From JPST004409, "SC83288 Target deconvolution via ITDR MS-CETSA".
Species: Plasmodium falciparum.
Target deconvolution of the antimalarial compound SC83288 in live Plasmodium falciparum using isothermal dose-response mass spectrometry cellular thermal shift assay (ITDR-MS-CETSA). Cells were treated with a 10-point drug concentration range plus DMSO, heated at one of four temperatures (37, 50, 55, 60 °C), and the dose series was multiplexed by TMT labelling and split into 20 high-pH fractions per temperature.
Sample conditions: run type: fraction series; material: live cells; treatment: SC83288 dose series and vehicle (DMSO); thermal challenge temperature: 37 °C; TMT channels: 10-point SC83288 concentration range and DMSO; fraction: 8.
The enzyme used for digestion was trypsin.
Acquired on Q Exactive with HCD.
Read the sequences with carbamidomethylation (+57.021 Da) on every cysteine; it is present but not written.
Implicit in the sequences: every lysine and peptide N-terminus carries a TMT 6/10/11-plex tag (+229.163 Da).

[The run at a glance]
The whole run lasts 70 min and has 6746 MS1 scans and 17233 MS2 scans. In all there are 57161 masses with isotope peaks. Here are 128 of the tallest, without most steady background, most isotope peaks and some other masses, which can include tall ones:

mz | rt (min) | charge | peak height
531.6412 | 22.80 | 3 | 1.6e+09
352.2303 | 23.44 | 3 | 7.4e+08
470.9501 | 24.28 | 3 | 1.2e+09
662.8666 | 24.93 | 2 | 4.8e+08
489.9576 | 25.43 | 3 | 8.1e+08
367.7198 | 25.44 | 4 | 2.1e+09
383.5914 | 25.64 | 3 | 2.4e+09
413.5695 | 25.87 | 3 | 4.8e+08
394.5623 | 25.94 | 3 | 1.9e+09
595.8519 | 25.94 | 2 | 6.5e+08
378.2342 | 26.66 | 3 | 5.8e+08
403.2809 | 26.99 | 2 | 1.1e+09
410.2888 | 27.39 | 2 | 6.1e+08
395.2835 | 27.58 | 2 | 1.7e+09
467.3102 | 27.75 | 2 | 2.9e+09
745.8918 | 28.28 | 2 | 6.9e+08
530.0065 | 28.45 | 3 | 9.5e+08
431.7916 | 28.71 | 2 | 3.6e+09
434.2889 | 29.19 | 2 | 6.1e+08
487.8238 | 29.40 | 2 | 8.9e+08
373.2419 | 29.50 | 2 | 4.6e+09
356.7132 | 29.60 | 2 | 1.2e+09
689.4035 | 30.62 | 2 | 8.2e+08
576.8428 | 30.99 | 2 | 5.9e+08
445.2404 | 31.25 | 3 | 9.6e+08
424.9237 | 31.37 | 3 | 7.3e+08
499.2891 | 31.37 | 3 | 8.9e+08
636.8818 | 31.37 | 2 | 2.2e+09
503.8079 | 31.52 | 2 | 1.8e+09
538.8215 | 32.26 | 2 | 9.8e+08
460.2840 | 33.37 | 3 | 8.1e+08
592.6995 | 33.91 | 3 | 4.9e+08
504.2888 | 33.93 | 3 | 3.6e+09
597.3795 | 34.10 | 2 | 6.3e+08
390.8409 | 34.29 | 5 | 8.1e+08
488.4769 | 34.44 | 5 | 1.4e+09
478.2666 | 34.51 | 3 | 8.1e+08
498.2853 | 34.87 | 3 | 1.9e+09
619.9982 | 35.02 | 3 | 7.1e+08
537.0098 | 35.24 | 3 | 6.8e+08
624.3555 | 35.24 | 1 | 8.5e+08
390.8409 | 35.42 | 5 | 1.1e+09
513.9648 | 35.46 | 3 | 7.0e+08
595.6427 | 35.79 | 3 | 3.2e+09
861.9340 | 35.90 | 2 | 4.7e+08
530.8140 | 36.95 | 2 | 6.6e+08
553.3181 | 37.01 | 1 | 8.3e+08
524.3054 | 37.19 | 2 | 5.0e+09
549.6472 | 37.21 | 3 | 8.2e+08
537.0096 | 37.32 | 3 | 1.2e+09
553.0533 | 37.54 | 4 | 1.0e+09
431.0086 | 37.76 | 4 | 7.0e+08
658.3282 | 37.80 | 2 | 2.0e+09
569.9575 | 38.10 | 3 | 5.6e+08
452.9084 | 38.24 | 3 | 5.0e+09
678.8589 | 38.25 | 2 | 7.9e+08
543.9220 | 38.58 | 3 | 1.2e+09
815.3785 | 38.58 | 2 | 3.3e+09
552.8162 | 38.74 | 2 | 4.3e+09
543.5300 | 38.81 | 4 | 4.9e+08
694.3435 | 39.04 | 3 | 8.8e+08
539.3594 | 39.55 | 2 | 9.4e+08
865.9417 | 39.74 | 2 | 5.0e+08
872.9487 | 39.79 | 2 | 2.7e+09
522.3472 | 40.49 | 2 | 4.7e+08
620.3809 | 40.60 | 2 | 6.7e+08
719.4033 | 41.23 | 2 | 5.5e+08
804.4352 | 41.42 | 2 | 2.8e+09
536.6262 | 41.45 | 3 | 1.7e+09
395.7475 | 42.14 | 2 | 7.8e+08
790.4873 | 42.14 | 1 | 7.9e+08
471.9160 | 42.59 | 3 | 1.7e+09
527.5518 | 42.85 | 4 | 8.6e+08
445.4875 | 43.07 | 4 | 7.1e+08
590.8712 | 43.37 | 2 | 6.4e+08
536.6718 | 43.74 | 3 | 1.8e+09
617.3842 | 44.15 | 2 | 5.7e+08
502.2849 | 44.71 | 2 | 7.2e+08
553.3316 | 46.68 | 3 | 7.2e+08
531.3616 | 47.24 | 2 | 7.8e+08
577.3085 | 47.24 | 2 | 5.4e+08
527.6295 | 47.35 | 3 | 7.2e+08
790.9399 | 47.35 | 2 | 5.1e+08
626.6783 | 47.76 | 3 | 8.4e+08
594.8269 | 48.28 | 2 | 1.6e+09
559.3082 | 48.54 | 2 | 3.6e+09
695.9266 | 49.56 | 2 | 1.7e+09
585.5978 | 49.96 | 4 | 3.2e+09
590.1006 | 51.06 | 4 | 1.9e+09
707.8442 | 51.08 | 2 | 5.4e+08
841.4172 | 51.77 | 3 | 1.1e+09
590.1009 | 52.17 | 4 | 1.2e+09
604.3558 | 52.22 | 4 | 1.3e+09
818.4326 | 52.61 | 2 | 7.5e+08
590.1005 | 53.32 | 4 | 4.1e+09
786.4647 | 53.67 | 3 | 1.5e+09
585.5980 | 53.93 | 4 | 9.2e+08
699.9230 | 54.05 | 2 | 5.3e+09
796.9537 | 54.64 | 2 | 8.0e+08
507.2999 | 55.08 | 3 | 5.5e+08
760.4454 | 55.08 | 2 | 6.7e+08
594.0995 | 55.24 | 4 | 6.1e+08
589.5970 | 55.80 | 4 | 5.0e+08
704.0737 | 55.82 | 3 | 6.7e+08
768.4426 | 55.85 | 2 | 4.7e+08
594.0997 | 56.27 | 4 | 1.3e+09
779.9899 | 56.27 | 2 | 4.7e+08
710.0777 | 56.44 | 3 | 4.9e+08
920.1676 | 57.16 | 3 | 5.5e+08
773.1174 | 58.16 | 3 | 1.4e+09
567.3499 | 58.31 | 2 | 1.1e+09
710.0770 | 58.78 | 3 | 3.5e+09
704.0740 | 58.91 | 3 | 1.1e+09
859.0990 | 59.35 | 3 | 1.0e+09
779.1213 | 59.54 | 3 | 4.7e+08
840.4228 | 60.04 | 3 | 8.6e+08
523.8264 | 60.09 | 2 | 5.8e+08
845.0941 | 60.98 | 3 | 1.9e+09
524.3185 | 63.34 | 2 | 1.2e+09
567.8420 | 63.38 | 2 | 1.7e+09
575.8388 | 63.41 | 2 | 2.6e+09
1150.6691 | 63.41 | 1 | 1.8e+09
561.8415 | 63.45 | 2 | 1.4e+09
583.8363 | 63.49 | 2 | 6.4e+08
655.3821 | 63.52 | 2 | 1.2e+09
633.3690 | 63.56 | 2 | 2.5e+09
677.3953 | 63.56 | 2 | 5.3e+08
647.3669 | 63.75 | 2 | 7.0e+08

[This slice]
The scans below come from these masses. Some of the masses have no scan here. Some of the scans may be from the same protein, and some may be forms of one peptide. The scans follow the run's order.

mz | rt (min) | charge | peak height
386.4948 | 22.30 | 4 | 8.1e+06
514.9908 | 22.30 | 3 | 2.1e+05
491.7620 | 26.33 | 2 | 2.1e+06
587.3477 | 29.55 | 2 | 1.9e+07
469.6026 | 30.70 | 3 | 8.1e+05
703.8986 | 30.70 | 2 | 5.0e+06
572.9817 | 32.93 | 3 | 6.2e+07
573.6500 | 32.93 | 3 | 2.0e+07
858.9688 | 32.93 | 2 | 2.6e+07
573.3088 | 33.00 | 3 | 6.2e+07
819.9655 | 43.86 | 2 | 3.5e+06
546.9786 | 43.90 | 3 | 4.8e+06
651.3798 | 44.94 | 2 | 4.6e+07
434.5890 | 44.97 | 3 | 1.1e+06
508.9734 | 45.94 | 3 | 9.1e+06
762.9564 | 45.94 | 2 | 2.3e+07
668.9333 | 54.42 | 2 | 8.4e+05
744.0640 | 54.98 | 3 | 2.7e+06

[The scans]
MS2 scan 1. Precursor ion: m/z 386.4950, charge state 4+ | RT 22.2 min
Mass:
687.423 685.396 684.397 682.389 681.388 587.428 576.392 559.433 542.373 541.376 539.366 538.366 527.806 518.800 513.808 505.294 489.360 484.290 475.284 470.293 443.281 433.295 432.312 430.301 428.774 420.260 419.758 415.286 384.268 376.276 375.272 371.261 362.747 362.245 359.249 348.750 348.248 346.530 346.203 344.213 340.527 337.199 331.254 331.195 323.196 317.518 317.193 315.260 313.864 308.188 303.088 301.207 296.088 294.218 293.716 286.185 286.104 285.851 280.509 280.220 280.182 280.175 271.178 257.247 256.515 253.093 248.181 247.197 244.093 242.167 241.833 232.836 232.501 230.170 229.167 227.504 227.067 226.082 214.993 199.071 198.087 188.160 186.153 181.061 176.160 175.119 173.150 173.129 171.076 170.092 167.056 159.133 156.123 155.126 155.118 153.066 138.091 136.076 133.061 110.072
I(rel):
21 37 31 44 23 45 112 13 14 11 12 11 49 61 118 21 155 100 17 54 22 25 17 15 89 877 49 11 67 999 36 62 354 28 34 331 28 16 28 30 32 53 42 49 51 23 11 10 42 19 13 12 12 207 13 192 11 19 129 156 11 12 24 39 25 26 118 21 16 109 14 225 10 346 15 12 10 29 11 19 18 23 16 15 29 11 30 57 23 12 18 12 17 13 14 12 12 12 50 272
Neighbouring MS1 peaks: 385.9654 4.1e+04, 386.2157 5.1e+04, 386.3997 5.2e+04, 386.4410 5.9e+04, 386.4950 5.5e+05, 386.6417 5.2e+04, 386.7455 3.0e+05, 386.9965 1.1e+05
Ions assigned: {"Imm-H": 110.072, "cleaved tag": 230.170, "b2+++": 242.167, "int DQ": 244.093, "int HD": 253.093, "b3+++": 280.509, "b1++": 294.218, "b4+++": 323.196, "y4-NH3++": 344.213, "y1-NH3": 359.249, "b2++": 362.747, "y1": 376.276, "b3++": 420.260, "b4-H2O++": 475.284, "b4++": 484.290, "y2": 489.360, "b5-H2O++": 518.800, "b5++": 527.806, "a1": 559.433, "y3": 576.392, "b1": 587.428, "y4-NH3": 687.423}
Best match: KHDQSIK
Est. probability: 95%
Source protein: Dihydropterin pyrophosphokinase and Dihydropteroate synthetase (Q25866)

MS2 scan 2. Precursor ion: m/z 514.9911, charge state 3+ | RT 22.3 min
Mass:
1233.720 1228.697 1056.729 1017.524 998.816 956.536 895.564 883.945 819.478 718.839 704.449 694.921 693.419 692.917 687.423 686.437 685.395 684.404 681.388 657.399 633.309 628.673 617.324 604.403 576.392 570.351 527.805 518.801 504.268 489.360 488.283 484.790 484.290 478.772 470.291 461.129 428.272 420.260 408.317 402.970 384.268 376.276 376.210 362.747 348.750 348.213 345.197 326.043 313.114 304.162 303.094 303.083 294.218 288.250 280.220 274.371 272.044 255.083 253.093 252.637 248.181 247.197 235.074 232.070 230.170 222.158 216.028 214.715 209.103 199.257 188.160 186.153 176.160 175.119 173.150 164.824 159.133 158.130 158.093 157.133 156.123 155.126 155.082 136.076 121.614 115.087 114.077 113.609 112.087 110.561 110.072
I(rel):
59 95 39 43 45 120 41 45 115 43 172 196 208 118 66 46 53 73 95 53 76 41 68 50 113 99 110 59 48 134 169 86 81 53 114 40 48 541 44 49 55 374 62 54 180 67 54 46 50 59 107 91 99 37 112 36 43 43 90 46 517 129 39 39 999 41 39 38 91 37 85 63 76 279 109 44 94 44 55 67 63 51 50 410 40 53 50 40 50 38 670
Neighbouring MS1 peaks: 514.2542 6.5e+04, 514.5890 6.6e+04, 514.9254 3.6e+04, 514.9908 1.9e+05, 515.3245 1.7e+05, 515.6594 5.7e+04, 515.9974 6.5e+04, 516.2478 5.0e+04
The same neutral mass as scan 1, at another charge and at about the same time. The peaks in common include scan 1's b1++, b2++, b3++, b4++, b5++, y1, y2 and y3.
Ions assigned: {"Imm-H": 110.072, "cleaved tag": 230.170, "b1++": 294.218, "b2++": 362.747, "y1": 376.276, "b3++": 420.260, "y6++": 478.772, "b4++": 484.290, "b4++ M+1": 484.790, "y2": 489.360, "b5-H2O++": 518.801, "b5++": 527.805, "y3": 576.392, "y4-H2O": 686.437, "y4-NH3": 687.423, "y4": 704.449, "y5": 819.478, "y6": 956.536}
Best match: KHDQSIK
Est. probability: 99%
Source protein: Dihydropterin pyrophosphokinase and Dihydropteroate synthetase (Q25866)

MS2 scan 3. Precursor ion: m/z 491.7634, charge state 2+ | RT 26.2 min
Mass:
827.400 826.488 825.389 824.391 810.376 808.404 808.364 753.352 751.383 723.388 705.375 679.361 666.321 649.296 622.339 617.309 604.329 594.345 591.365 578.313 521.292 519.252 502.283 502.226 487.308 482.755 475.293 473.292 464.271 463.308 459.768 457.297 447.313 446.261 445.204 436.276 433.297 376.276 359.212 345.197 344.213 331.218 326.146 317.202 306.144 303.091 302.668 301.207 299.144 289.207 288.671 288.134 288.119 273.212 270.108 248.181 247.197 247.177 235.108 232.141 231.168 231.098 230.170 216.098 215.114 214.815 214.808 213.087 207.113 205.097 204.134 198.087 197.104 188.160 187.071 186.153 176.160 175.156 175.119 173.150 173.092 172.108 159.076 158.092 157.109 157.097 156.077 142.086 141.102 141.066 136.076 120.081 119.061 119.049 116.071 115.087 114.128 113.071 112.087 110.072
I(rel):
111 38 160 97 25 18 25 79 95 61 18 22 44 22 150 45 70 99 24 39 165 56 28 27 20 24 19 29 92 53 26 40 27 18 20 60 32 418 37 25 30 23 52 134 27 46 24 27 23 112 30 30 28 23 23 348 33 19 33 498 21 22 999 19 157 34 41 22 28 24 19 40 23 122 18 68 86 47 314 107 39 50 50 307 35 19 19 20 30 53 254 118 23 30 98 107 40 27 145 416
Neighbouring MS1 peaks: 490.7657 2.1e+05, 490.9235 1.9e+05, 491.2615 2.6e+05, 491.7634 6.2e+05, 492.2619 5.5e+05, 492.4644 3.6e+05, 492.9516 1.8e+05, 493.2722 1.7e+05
Ions assigned: {"Imm-R-NH3": 112.087, "Imm-F": 120.081, "y1-H2O": 157.109, "y1-NH3": 158.092, "y1": 175.119, "y2-NH3": 215.114, "cleaved tag": 230.170, "y2": 232.141, "int GTE-H2O": 270.108, "int GTE": 288.119, "int FGT-H2O": 288.134, "a1": 289.207, "int FGT": 306.144, "b1": 317.202, "a2": 436.276, "y4-NH3": 445.204, "b2-H2O": 446.261, "b2": 464.271, "precursor-H2O++": 482.755, "y5-NH3": 502.226, "y5": 519.252, "b3": 521.292, "a4": 594.345, "b4-H2O": 604.329, "b4": 622.339, "y6-NH3": 649.296, "y6": 666.321, "a5": 723.388, "b5": 751.383, "b6": 808.404}
Best match: SFGTEGR
Est. probability: 99%
Source protein: Trailer hitch homolog, putative (PF3D7_1474900, Q8IK89)

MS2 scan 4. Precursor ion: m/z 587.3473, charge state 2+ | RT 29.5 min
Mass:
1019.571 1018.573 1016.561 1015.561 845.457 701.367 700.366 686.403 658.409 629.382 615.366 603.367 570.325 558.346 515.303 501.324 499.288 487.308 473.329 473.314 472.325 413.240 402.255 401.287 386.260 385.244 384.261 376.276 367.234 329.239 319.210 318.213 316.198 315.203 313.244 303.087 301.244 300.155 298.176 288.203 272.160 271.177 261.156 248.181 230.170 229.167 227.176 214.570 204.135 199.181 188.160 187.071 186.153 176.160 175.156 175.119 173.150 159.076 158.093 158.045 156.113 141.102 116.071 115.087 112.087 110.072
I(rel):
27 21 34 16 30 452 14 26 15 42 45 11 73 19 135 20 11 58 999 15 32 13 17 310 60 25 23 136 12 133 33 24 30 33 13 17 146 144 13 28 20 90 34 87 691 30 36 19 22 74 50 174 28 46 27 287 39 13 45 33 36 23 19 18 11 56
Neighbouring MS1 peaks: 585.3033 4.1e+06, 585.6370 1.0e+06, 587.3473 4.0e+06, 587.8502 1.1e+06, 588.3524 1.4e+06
Ions assigned: {"cleaved tag": 230.170, "a1": 301.244, "b1": 329.239, "y1": 376.276, "y2": 473.329, "a3": 487.308, "b3": 515.303, "b5": 701.367, "y6": 845.457}
Best match: VDADAPK
Est. probability: 25%
Other contenders: something else, 75%
Source protein: Merozoite surface protein 2 (Q9BJS4), if the peptide is right

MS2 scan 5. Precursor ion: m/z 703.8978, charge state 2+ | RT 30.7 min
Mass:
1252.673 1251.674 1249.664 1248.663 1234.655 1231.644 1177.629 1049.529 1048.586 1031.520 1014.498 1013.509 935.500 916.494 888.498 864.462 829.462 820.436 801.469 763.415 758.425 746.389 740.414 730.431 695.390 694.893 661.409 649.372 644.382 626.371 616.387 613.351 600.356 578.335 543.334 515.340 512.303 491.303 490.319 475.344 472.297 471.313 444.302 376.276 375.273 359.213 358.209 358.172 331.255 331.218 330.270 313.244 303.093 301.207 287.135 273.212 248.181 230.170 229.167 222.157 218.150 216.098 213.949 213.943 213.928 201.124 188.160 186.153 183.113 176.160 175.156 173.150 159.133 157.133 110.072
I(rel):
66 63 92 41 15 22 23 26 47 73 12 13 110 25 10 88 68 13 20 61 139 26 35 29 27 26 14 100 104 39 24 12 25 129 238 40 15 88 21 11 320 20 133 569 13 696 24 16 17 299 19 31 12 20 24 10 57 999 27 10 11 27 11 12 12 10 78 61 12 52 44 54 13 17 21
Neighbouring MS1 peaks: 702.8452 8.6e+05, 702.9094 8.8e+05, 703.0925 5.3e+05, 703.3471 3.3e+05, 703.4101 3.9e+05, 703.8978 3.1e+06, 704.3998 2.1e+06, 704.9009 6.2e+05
Ions assigned: {"int TN": 216.098, "cleaved tag": 230.170, "int ATN": 287.135, "a1": 331.218, "int ATNA": 358.172, "b1": 359.213, "y1": 376.276, "a2": 444.302, "b2": 472.297, "y2": 491.303, "a3": 515.340, "b3": 543.334, "y3": 578.335, "a4": 616.387, "b4-H2O": 626.371, "b4": 644.382, "y4": 649.372, "precursor-H2O++": 694.893, "precursor-NH3++": 695.390, "a5": 730.431, "b5-H2O": 740.414, "y5-NH3": 746.389, "b5": 758.425, "y5": 763.415, "a6": 801.469, "b6": 829.462, "y6": 864.462, "a7": 888.498, "b7": 916.494, "y7": 935.500, "b8-H2O": 1013.509, "b8-NH3": 1014.498, "b8": 1031.520, "y8": 1048.586}
Best match: EIATNASDK
Est. probability: 99%
Source protein: Parasitophorous vacuolar protein 5, putative (PF3D7_0925900, Q8I2Q0)

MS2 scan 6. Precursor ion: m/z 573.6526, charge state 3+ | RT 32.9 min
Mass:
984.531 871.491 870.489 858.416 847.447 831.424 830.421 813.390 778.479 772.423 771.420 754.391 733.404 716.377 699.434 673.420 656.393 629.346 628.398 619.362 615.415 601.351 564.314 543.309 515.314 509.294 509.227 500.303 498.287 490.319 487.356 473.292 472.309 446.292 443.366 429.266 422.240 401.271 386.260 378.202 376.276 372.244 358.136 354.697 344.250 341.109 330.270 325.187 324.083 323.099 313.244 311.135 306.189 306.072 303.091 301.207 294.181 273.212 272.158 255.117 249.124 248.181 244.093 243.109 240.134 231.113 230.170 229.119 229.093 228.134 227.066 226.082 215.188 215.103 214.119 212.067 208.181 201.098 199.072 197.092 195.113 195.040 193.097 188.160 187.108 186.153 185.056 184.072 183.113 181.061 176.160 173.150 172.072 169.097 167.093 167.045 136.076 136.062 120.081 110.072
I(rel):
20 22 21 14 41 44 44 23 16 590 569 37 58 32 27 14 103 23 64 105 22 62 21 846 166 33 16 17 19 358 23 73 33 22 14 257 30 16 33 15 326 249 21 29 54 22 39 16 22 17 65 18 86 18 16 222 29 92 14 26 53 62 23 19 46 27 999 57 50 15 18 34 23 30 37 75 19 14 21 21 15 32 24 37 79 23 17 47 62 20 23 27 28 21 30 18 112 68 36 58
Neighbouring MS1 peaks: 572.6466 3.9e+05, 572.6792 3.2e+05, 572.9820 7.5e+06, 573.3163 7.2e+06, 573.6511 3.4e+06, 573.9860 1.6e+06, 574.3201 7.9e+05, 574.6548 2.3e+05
Ions assigned: {"int GN": 172.072, "int DV-CO": 187.108, "int NN-CO": 201.098, "int VN": 214.119, "int DV": 215.103, "int NE-H2O": 226.082, "int NL": 228.134, "int NN": 229.093, "int LD": 229.119, "cleaved tag": 230.170, "int AGN": 243.109, "int NE": 244.093, "a1": 273.212, "b1": 301.207, "a2": 344.250, "int NNE": 358.136, "b2": 372.244, "y1": 376.276, "a3": 401.271, "b3": 429.266, "y2-H2O": 472.309, "y2-NH3": 473.292, "y2": 490.319, "a4": 515.314, "b4": 543.309, "y3-H2O": 601.351, "y3": 619.362, "a5": 628.398, "b5": 656.393, "y4-NH3": 716.377, "y4": 733.404, "b6-NH3": 754.391, "b6": 771.420, "b6 M+1": 772.423, "y5-NH3": 830.421, "y5-NH3 M+1": 831.424, "y5": 847.447, "b7": 870.489, "b7 M+1": 871.491, "b8": 984.531}
Best match: AAGNLDVNNENK as its M+2 isotope
Est. probability: 99%
Source protein: Microtubule-associated protein Jupiter (PF3D7_0203400, Q8I668)

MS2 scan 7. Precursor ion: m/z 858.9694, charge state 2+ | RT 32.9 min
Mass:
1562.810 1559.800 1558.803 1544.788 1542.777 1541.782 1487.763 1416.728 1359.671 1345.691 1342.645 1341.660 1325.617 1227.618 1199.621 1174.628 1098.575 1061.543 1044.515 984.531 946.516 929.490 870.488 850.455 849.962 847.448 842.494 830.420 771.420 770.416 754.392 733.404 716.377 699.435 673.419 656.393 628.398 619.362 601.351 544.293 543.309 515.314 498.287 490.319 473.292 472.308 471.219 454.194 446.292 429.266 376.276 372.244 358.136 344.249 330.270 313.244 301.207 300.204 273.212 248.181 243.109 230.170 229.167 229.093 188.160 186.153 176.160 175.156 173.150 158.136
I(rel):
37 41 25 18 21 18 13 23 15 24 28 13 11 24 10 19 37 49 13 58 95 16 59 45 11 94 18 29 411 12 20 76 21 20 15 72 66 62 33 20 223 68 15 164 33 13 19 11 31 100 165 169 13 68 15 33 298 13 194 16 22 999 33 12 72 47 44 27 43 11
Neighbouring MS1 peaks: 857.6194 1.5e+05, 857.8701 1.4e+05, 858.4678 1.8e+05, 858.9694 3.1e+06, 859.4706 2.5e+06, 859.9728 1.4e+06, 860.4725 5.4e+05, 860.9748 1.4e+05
Ions assigned: {"int NN": 229.093, "cleaved tag": 230.170, "int AGN": 243.109, "a1": 273.212, "b1": 301.207, "a2": 344.249, "int NNE": 358.136, "b2": 372.244, "y1": 376.276, "b3": 429.266, "y2-H2O": 472.308, "y2-NH3": 473.292, "y2": 490.319, "a4": 515.314, "b4": 543.309, "y3-H2O": 601.351, "y3": 619.362, "a5": 628.398, "b5": 656.393, "y4-NH3": 716.377, "y4": 733.404, "b6-NH3": 754.392, "b6": 771.420, "y5-NH3": 830.420, "a7": 842.494, "y5": 847.448, "precursor-H2O++": 849.962, "precursor-NH3++": 850.455, "b7": 870.488, "y6-NH3": 929.490, "y6": 946.516, "b8": 984.531, "y7-NH3": 1044.515, "y7": 1061.543, "b9": 1098.575, "y8": 1174.628, "a10": 1199.621, "b10": 1227.618, "b11": 1341.660, "y10": 1345.691, "y11": 1416.728}
Best match: AAGNLDVNNENK
Est. probability: 99%
Source protein: Microtubule-associated protein Jupiter (PF3D7_0203400, Q8I668)

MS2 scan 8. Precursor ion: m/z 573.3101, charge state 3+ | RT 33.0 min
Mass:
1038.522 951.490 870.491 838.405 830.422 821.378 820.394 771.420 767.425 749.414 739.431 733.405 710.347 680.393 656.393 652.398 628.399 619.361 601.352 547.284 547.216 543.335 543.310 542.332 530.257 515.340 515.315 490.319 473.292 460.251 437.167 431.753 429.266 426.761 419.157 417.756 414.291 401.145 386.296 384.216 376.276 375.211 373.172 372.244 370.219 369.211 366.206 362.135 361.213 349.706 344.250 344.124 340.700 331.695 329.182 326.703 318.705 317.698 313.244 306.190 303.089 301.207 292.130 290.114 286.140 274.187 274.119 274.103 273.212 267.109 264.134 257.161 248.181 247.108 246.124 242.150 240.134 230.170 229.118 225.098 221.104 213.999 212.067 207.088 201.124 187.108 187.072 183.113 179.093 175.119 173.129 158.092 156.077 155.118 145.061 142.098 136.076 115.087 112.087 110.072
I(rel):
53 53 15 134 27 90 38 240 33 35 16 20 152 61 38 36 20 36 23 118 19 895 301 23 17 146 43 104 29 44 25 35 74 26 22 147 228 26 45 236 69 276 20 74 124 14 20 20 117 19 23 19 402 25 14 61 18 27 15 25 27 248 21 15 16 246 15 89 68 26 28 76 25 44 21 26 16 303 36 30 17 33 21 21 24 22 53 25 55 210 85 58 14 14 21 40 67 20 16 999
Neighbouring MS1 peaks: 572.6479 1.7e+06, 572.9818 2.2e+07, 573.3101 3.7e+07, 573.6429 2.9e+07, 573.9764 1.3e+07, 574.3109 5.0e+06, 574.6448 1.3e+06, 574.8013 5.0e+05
Compared with scan 7, the neutral mass is about 0.98 Da heavier. The peaks in common include that scan's b4, b5, b6, b7, y1, y2, y3 and y4.
Ions assigned: {"cleaved tag": 230.170, "a1": 273.212, "b1": 301.207, "a2": 344.250, "b2": 372.244, "y1": 376.276, "b3": 429.266, "y2-NH3": 473.292, "y2": 490.319, "a4": 515.315, "b4": 543.310, "y3-H2O": 601.352, "y3": 619.361, "a5": 628.399, "b5": 656.393, "y4": 733.405, "b6": 771.420, "y5-H2O": 830.422, "b7": 870.491}
Best match: AAGNLDVN(+0.98)NENK
Est. probability: 80%
Other contenders: AAGNLDVNN(+0.98)ENK, 5%; something else, 15%
Source protein: Microtubule-associated protein Jupiter (PF3D7_0203400, Q8I668)

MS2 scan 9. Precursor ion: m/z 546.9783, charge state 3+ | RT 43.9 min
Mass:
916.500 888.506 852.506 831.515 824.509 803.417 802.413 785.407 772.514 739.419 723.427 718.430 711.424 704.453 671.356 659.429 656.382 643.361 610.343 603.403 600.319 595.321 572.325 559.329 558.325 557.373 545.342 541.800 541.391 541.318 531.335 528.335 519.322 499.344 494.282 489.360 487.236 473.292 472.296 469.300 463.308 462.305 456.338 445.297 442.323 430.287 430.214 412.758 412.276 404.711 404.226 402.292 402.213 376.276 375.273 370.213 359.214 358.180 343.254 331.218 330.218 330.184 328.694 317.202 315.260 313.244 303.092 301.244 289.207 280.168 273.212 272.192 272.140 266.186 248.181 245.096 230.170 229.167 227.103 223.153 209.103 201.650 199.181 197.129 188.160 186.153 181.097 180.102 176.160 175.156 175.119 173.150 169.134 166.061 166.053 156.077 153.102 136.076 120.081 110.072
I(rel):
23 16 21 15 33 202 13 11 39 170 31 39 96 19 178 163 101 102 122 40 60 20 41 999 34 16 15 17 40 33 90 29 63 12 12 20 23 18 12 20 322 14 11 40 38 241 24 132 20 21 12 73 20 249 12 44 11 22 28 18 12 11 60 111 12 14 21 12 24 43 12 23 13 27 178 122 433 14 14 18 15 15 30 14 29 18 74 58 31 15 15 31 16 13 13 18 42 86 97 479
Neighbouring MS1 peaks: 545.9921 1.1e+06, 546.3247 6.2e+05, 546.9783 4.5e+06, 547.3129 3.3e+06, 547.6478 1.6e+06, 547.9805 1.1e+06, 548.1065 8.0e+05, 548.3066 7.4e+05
Ions assigned: {"y2-H2O++": 223.153, "int EP": 227.103, "cleaved tag": 230.170, "int PM(+15.99)": 245.096, "a1": 289.207, "b1": 317.202, "int PM(+15.99)I": 358.180, "y1": 376.276, "a2": 402.292, "b2-H2O": 412.276, "b2": 430.287, "y2-H2O": 445.297, "y2": 463.308, "a3": 531.335, "b3-H2O": 541.318, "b3": 559.329, "y3": 610.343, "b4": 656.382, "y4-CH4SO": 659.429, "y4": 723.427, "b5-CH4SO": 739.419, "y5-CH4SO": 772.514, "b5-H2O": 785.407, "b5": 803.417, "b6-CH4SO": 852.506, "a6": 888.506, "b6": 916.500}
Best match: SIEPM(+15.99)IIM(+15.99)SK
Est. probability: 99%
Source protein: Parasitophorous vacuolar protein 5, putative (PF3D7_0925900, Q8I2Q0)

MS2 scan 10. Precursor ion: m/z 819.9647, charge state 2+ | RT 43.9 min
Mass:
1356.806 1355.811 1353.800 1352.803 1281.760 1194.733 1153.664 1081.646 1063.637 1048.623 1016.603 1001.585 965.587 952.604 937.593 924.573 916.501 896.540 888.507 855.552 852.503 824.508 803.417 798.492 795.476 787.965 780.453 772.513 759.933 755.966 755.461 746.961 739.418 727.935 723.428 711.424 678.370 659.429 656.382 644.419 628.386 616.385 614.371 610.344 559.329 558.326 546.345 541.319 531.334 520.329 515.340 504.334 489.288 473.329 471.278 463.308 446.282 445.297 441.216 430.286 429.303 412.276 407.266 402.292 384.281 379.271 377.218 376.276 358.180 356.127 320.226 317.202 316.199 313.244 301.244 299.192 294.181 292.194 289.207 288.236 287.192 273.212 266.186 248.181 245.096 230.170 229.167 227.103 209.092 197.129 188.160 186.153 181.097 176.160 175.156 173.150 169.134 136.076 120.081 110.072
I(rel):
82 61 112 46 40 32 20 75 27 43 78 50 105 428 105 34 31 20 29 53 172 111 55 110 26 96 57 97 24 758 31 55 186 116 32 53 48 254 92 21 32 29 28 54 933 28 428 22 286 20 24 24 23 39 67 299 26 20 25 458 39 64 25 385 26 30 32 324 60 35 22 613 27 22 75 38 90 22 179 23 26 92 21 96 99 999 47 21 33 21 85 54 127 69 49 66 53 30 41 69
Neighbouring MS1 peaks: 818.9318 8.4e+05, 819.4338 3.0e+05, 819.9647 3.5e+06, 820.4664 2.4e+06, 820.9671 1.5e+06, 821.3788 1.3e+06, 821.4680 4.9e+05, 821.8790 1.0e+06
The same neutral mass as scan 9, at another charge and at about the same time. Recurring here: scan 9's b3, b4, b5, b6, y1, y2, y3 and y4.
Ions assigned: {"cleaved tag": 230.170, "a1": 289.207, "b1": 317.202, "int PM(+15.99)I": 358.180, "y1": 376.276, "a2": 402.292, "b2-H2O": 412.276, "b2": 430.286, "y2-H2O": 445.297, "y2-NH3": 446.282, "y2": 463.308, "a3": 531.334, "b3-H2O": 541.319, "y3-CH4SO": 546.345, "b3": 559.329, "y3": 610.344, "a4": 628.386, "b4": 656.382, "y4-CH4SO": 659.429, "y4": 723.428, "b5-CH4SO": 739.418, "y5-CH4SO": 772.513, "precursor-CH4SO++": 787.965, "b5": 803.417, "b6-CH4SO": 852.503, "a6": 888.507, "b6": 916.501, "b7-CH4SO": 965.587, "y7-CH4SO": 1016.603}
Best match: SIEPM(+15.99)IIM(+15.99)SK
Est. probability: 99%
Source protein: Parasitophorous vacuolar protein 5, putative (PF3D7_0925900, Q8I2Q0)

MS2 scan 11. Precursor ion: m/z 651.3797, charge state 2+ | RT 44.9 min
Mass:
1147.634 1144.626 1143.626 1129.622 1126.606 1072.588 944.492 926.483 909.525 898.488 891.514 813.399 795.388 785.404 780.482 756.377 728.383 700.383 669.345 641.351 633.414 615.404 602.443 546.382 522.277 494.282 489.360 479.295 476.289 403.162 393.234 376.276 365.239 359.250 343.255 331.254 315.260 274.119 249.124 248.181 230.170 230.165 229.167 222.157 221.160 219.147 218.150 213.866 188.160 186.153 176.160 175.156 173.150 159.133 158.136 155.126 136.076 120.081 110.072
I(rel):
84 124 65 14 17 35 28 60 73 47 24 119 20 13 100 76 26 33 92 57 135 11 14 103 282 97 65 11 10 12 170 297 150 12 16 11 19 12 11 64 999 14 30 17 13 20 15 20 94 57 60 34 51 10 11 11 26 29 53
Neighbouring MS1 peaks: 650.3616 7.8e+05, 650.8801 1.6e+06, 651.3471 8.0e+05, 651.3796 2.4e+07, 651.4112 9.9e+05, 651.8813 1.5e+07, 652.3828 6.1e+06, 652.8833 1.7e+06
Ions assigned: {"Imm-F": 120.081, "Imm-Y": 136.076, "cleaved tag": 230.170, "y1-NH3": 359.250, "a1": 365.239, "y1": 376.276, "b1": 393.234, "y2": 489.360, "a2": 494.282, "b2": 522.277, "y3": 546.382, "y4-H2O": 615.404, "y4": 633.414, "a3": 641.351, "b3": 669.345, "a4": 728.383, "b4": 756.377, "y5": 780.482, "a5": 785.404, "b5-H2O": 795.388, "b5": 813.399, "y6-H2O": 891.514, "a6": 898.488, "y6": 909.525, "b6": 926.483}
Best match: YEFSGLK
Est. probability: 99%
Source protein: Parasitophorous vacuolar protein 5, putative (PF3D7_0925900, Q8I2Q0)

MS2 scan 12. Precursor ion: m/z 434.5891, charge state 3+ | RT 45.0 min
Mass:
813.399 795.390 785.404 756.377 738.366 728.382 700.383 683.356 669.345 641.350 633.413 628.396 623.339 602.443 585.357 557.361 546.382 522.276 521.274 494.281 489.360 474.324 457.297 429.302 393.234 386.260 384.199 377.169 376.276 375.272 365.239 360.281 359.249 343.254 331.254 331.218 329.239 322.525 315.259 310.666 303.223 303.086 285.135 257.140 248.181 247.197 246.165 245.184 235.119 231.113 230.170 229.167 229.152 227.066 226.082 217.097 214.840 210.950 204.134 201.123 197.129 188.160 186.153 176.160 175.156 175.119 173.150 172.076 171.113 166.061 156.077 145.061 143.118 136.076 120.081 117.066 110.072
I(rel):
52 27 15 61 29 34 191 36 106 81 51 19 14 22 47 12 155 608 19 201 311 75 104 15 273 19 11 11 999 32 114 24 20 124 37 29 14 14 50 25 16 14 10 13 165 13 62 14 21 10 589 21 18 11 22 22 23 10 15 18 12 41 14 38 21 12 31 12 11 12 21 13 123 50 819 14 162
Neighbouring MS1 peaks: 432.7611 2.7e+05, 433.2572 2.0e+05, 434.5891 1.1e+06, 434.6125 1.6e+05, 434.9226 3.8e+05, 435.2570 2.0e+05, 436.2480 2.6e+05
The same neutral mass as scan 11, at another charge and at about the same time. The peaks in common include that scan's b2, b3, b4, b5, y1, y2, y3 and y4.
Ions assigned: {"int SG-CO": 117.066, "Imm-F": 120.081, "Imm-Y": 136.076, "int GL-CO": 143.118, "int SG": 145.061, "int GL": 171.113, "cleaved tag": 230.170, "y2++": 245.184, "y1-NH3": 359.249, "a1": 365.239, "y1": 376.276, "b1": 393.234, "y2": 489.360, "a2": 494.281, "b2": 522.276, "y3": 546.382, "y4": 633.413, "a3": 641.350, "b3": 669.345, "a4": 728.382, "b4-H2O": 738.366, "b4": 756.377, "a5": 785.404, "b5-H2O": 795.390, "b5": 813.399}
Best match: YEFSGLK
Est. probability: 98%
Source protein: Parasitophorous vacuolar protein 5, putative (PF3D7_0925900, Q8I2Q0)

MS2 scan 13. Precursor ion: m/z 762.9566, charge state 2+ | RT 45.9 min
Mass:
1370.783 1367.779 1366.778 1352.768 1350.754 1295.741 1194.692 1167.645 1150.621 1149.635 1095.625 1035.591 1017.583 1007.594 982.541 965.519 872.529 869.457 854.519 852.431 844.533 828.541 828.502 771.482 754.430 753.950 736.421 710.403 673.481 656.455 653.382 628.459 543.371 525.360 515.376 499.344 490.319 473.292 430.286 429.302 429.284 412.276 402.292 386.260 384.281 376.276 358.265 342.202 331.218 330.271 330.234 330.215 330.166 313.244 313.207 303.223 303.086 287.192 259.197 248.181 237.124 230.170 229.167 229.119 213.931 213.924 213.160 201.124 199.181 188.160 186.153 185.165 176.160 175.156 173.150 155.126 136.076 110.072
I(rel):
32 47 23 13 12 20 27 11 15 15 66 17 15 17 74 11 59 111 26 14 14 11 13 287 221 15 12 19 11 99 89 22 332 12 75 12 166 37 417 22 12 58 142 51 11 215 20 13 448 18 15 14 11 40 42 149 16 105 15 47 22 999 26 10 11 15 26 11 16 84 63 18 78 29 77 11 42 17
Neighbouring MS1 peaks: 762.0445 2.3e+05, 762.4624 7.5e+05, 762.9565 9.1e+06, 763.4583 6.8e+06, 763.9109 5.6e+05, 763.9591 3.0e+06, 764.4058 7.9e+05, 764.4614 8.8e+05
Ions assigned: {"Imm-Y": 136.076, "int VL-CO": 185.165, "int LD-CO": 201.124, "int VL": 213.160, "int LD": 229.119, "cleaved tag": 230.170, "a1": 303.223, "int LDT": 330.166, "b1": 331.218, "int LLD": 342.202, "y1-H2O": 358.265, "y1": 376.276, "a2": 402.292, "b2-H2O": 412.276, "b2": 430.286, "y2-NH3": 473.292, "y2": 490.319, "a3": 515.376, "b3-H2O": 525.360, "b3": 543.371, "a4": 628.459, "y3": 653.382, "b4": 656.455, "y4-H2O": 736.421, "precursor-H2O++": 753.950, "y4": 754.430, "b5": 771.482, "a6": 844.533, "y5-NH3": 852.431, "b6-H2O": 854.519, "y5": 869.457, "b6": 872.529, "y6-NH3": 965.519, "y6": 982.541, "a7": 1007.594, "b7-H2O": 1017.583, "b7": 1035.591, "y7": 1095.625, "b8": 1149.635, "y8": 1194.692}
Best match: TVLLDTYNK
Est. probability: 99%
Source protein: Parasitophorous vacuolar protein 5, putative (PF3D7_0925900, Q8I2Q0)

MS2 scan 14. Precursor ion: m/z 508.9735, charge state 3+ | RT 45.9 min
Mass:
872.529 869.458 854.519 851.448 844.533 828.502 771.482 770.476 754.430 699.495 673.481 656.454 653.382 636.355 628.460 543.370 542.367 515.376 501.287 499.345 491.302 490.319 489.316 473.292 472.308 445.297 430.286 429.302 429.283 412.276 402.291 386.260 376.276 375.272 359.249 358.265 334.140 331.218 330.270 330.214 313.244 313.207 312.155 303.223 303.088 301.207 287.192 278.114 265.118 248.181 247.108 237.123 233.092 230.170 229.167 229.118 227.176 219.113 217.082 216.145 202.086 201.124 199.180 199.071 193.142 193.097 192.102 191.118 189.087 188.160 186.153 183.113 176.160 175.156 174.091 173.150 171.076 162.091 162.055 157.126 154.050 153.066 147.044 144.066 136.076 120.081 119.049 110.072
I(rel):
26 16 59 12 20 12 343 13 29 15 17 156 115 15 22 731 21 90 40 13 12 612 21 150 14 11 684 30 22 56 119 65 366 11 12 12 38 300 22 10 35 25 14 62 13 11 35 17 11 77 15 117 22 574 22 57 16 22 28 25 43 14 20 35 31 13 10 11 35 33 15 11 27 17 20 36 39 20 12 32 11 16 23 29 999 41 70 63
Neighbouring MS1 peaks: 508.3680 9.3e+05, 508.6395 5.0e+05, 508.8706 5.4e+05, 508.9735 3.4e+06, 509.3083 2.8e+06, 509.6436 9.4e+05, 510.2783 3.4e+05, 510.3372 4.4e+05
Same neutral mass as scan 13, in a different charge state and at about the same time. The peaks in common include scan 13's b4, b5, b6, y1, y2, y3, y4 and y5.
Ions assigned: {"Imm-Y": 136.076, "int DT-CO": 189.087, "int DT-H2O": 199.071, "int LL-CO": 199.180, "int LD-CO": 201.124, "int DT": 217.082, "int LL": 227.176, "int LD": 229.118, "cleaved tag": 230.170, "int TY-CO": 237.123, "int TY-H2O": 247.108, "int TY": 265.118, "int YN": 278.114, "a1": 303.223, "b1": 331.218, "y1-H2O": 358.265, "y1-NH3": 359.249, "y1": 376.276, "a2": 402.291, "b2-H2O": 412.276, "b2": 430.286, "y2-H2O": 472.308, "y2-NH3": 473.292, "y2": 490.319, "a3": 515.376, "b3": 543.370, "a4": 628.460, "y3-NH3": 636.355, "y3": 653.382, "b4": 656.454, "y4": 754.430, "b5": 771.482, "a6": 844.533, "y5-H2O": 851.448, "b6-H2O": 854.519, "y5": 869.458, "b6": 872.529}
Best match: TVLLDTYNK
Est. probability: 99%
Source protein: Parasitophorous vacuolar protein 5, putative (PF3D7_0925900, Q8I2Q0)

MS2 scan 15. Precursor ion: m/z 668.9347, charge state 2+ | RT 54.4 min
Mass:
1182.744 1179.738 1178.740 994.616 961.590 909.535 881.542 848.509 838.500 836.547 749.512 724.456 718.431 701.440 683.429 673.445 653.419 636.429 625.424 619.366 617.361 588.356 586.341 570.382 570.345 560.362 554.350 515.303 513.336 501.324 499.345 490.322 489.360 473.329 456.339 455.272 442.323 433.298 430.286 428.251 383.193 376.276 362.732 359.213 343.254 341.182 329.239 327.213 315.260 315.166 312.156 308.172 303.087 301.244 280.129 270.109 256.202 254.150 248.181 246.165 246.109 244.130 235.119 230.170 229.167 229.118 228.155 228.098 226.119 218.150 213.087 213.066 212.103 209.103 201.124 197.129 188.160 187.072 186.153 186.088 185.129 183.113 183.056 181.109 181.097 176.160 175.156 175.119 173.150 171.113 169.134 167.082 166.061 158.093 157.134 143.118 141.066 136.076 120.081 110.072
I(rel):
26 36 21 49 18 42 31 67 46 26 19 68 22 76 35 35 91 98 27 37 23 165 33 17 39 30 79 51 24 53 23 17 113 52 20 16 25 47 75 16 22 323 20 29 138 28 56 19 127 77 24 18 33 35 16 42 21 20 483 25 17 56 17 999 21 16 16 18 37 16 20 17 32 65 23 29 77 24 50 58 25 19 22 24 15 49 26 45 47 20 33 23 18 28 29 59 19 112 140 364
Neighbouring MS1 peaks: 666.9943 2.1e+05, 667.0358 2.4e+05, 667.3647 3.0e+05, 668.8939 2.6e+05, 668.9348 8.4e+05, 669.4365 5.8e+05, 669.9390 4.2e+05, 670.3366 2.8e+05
Ions assigned: {"Imm-F": 120.081, "int SAS-H2O": 228.098, "cleaved tag": 230.170, "int SAS": 246.109, "a1": 315.260, "b1": 343.254, "y1": 376.276, "b2": 430.286, "a3": 473.329, "y2": 489.360, "b3": 501.324, "a4": 560.362, "b4-H2O": 570.345, "b4": 588.356, "y3": 636.429, "a5": 673.445, "b5-H2O": 683.429, "b5": 701.440, "y4": 749.512, "y5": 836.547, "b6": 848.509, "b7": 961.590, "y7": 994.616}
Best match: ISASIFLK
Est. probability: 99%
Source protein: Importin-7, putative (PF3D7_0706000, C0H4L1)

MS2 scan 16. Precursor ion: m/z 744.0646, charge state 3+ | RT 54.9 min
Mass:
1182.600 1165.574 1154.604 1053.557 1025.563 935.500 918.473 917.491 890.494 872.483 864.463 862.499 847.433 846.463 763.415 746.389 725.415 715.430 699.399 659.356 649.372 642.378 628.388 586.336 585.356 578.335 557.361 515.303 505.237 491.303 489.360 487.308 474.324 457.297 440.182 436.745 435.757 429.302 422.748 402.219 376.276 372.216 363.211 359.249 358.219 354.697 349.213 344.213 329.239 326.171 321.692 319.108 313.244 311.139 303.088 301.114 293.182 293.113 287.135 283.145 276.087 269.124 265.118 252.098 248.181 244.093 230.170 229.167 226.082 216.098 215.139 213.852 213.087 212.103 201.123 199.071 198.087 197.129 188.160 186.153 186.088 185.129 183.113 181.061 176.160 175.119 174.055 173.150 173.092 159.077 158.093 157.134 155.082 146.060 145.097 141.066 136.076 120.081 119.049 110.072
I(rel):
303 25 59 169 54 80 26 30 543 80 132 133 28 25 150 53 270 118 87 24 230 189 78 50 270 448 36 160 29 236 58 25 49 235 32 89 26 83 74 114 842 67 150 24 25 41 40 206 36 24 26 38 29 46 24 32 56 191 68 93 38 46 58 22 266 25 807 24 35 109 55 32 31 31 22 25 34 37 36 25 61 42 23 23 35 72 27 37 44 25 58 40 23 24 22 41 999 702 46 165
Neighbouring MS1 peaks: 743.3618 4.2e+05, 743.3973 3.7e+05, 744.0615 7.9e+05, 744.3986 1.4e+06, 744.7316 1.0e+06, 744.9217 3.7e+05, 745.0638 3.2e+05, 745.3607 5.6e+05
Against scan 5, this peptide measures about 823.39 Da heavier. The peaks in common include scan 5's y1, y2, y3, y4, y5, y6 and y7. Moved by the same mass: that scan's b1 to 1182.600 (b8 here).
Ions assigned: {"Imm-F": 120.081, "Imm-Y": 136.076, "int GT-H2O": 141.066, "int AT-CO": 145.097, "int AT-H2O": 155.082, "int IA-CO": 157.134, "int QG-CO": 158.093, "int GT": 159.077, "int AT": 173.092, "int IA": 185.129, "int QG": 186.088, "int TN-H2O": 198.087, "int TN": 216.098, "cleaved tag": 230.170, "int YE-CO": 265.118, "int QGT-H2O": 269.124, "int FY-CO": 283.145, "int QGT": 287.135, "int YE": 293.113, "int FY": 311.139, "b1": 344.213, "y1-NH3": 359.249, "y1": 376.276, "a2": 429.302, "int FYE": 440.182, "b2": 457.297, "y2": 491.303, "a3": 557.361, "y3": 578.335, "b3": 585.356, "b4": 642.378, "y4": 649.372, "b5-H2O": 725.415, "y5-NH3": 746.389, "y5": 763.415, "y6-NH3": 847.433, "a6": 862.499, "y6": 864.463, "b6-H2O": 872.483, "b6": 890.494, "y7-H2O": 917.491, "y7-NH3": 918.473, "y7": 935.500, "a7": 1025.563, "b7": 1053.557, "a8": 1154.604, "b8-NH3": 1165.574, "b8": 1182.600}
Best match: NLQGTFYEIATNASDK
Est. probability: 99%
Source protein: Parasitophorous vacuolar protein 5, putative (PF3D7_0925900, Q8I2Q0)

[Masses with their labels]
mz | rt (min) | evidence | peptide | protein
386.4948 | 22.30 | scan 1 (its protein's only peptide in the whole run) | KHDQSIK | Dihydropterin pyrophosphokinase and Dihydropteroate synthetase (Q25866) (rests on one peptide)
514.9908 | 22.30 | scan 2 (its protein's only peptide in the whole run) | KHDQSIK | Dihydropterin pyrophosphokinase and Dihydropteroate synthetase (Q25866) (rests on one peptide)
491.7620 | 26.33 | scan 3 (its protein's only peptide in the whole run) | SFGTEGR | Trailer hitch homolog, putative (Q8IK89) (rests on one peptide)
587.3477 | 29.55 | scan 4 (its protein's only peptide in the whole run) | VDADAPK (only a guess) | Merozoite surface protein 2 (Q9BJS4), if the peptide is right (rests on one peptide)
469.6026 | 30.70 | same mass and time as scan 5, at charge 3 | EIATNASDK | Parasitophorous vacuolar protein 5, putative (Q8I2Q0)
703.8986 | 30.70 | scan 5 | EIATNASDK | Parasitophorous vacuolar protein 5, putative (Q8I2Q0)
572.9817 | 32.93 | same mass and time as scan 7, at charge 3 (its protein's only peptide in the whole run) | AAGNLDVNNENK | Microtubule-associated protein Jupiter (Q8I668) (rests on one peptide)
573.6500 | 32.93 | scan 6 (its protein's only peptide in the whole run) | AAGNLDVNNENK as its M+2 isotope | Microtubule-associated protein Jupiter (Q8I668) (rests on one peptide)
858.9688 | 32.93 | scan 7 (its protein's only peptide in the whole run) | AAGNLDVNNENK | Microtubule-associated protein Jupiter (Q8I668) (rests on one peptide)
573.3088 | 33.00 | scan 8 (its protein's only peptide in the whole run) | AAGNLDVN(+0.98)NENK (uncertain) | Microtubule-associated protein Jupiter (Q8I668) (rests on one peptide)
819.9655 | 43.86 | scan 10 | SIEPM(+15.99)IIM(+15.99)SK | Parasitophorous vacuolar protein 5, putative (Q8I2Q0)
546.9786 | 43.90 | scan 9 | SIEPM(+15.99)IIM(+15.99)SK | Parasitophorous vacuolar protein 5, putative (Q8I2Q0)
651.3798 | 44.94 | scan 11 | YEFSGLK | Parasitophorous vacuolar protein 5, putative (Q8I2Q0)
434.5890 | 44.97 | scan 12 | YEFSGLK | Parasitophorous vacuolar protein 5, putative (Q8I2Q0)
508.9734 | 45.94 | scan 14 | TVLLDTYNK | Parasitophorous vacuolar protein 5, putative (Q8I2Q0)
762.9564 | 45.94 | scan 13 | TVLLDTYNK | Parasitophorous vacuolar protein 5, putative (Q8I2Q0)
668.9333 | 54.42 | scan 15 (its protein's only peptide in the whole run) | ISASIFLK | Importin-7, putative (C0H4L1) (rests on one peptide)
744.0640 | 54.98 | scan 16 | NLQGTFYEIATNASDK | Parasitophorous vacuolar protein 5, putative (Q8I2Q0)

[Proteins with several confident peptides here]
- Scans 5, 9, 10, 11, 12, 13, 14 and 16: 5 peptides of Parasitophorous vacuolar protein 5, putative (PF3D7_0925900, Q8I2Q0). These scans cover residues 46-61, 73-79, 168-177 and 180-188 of its 217 residues.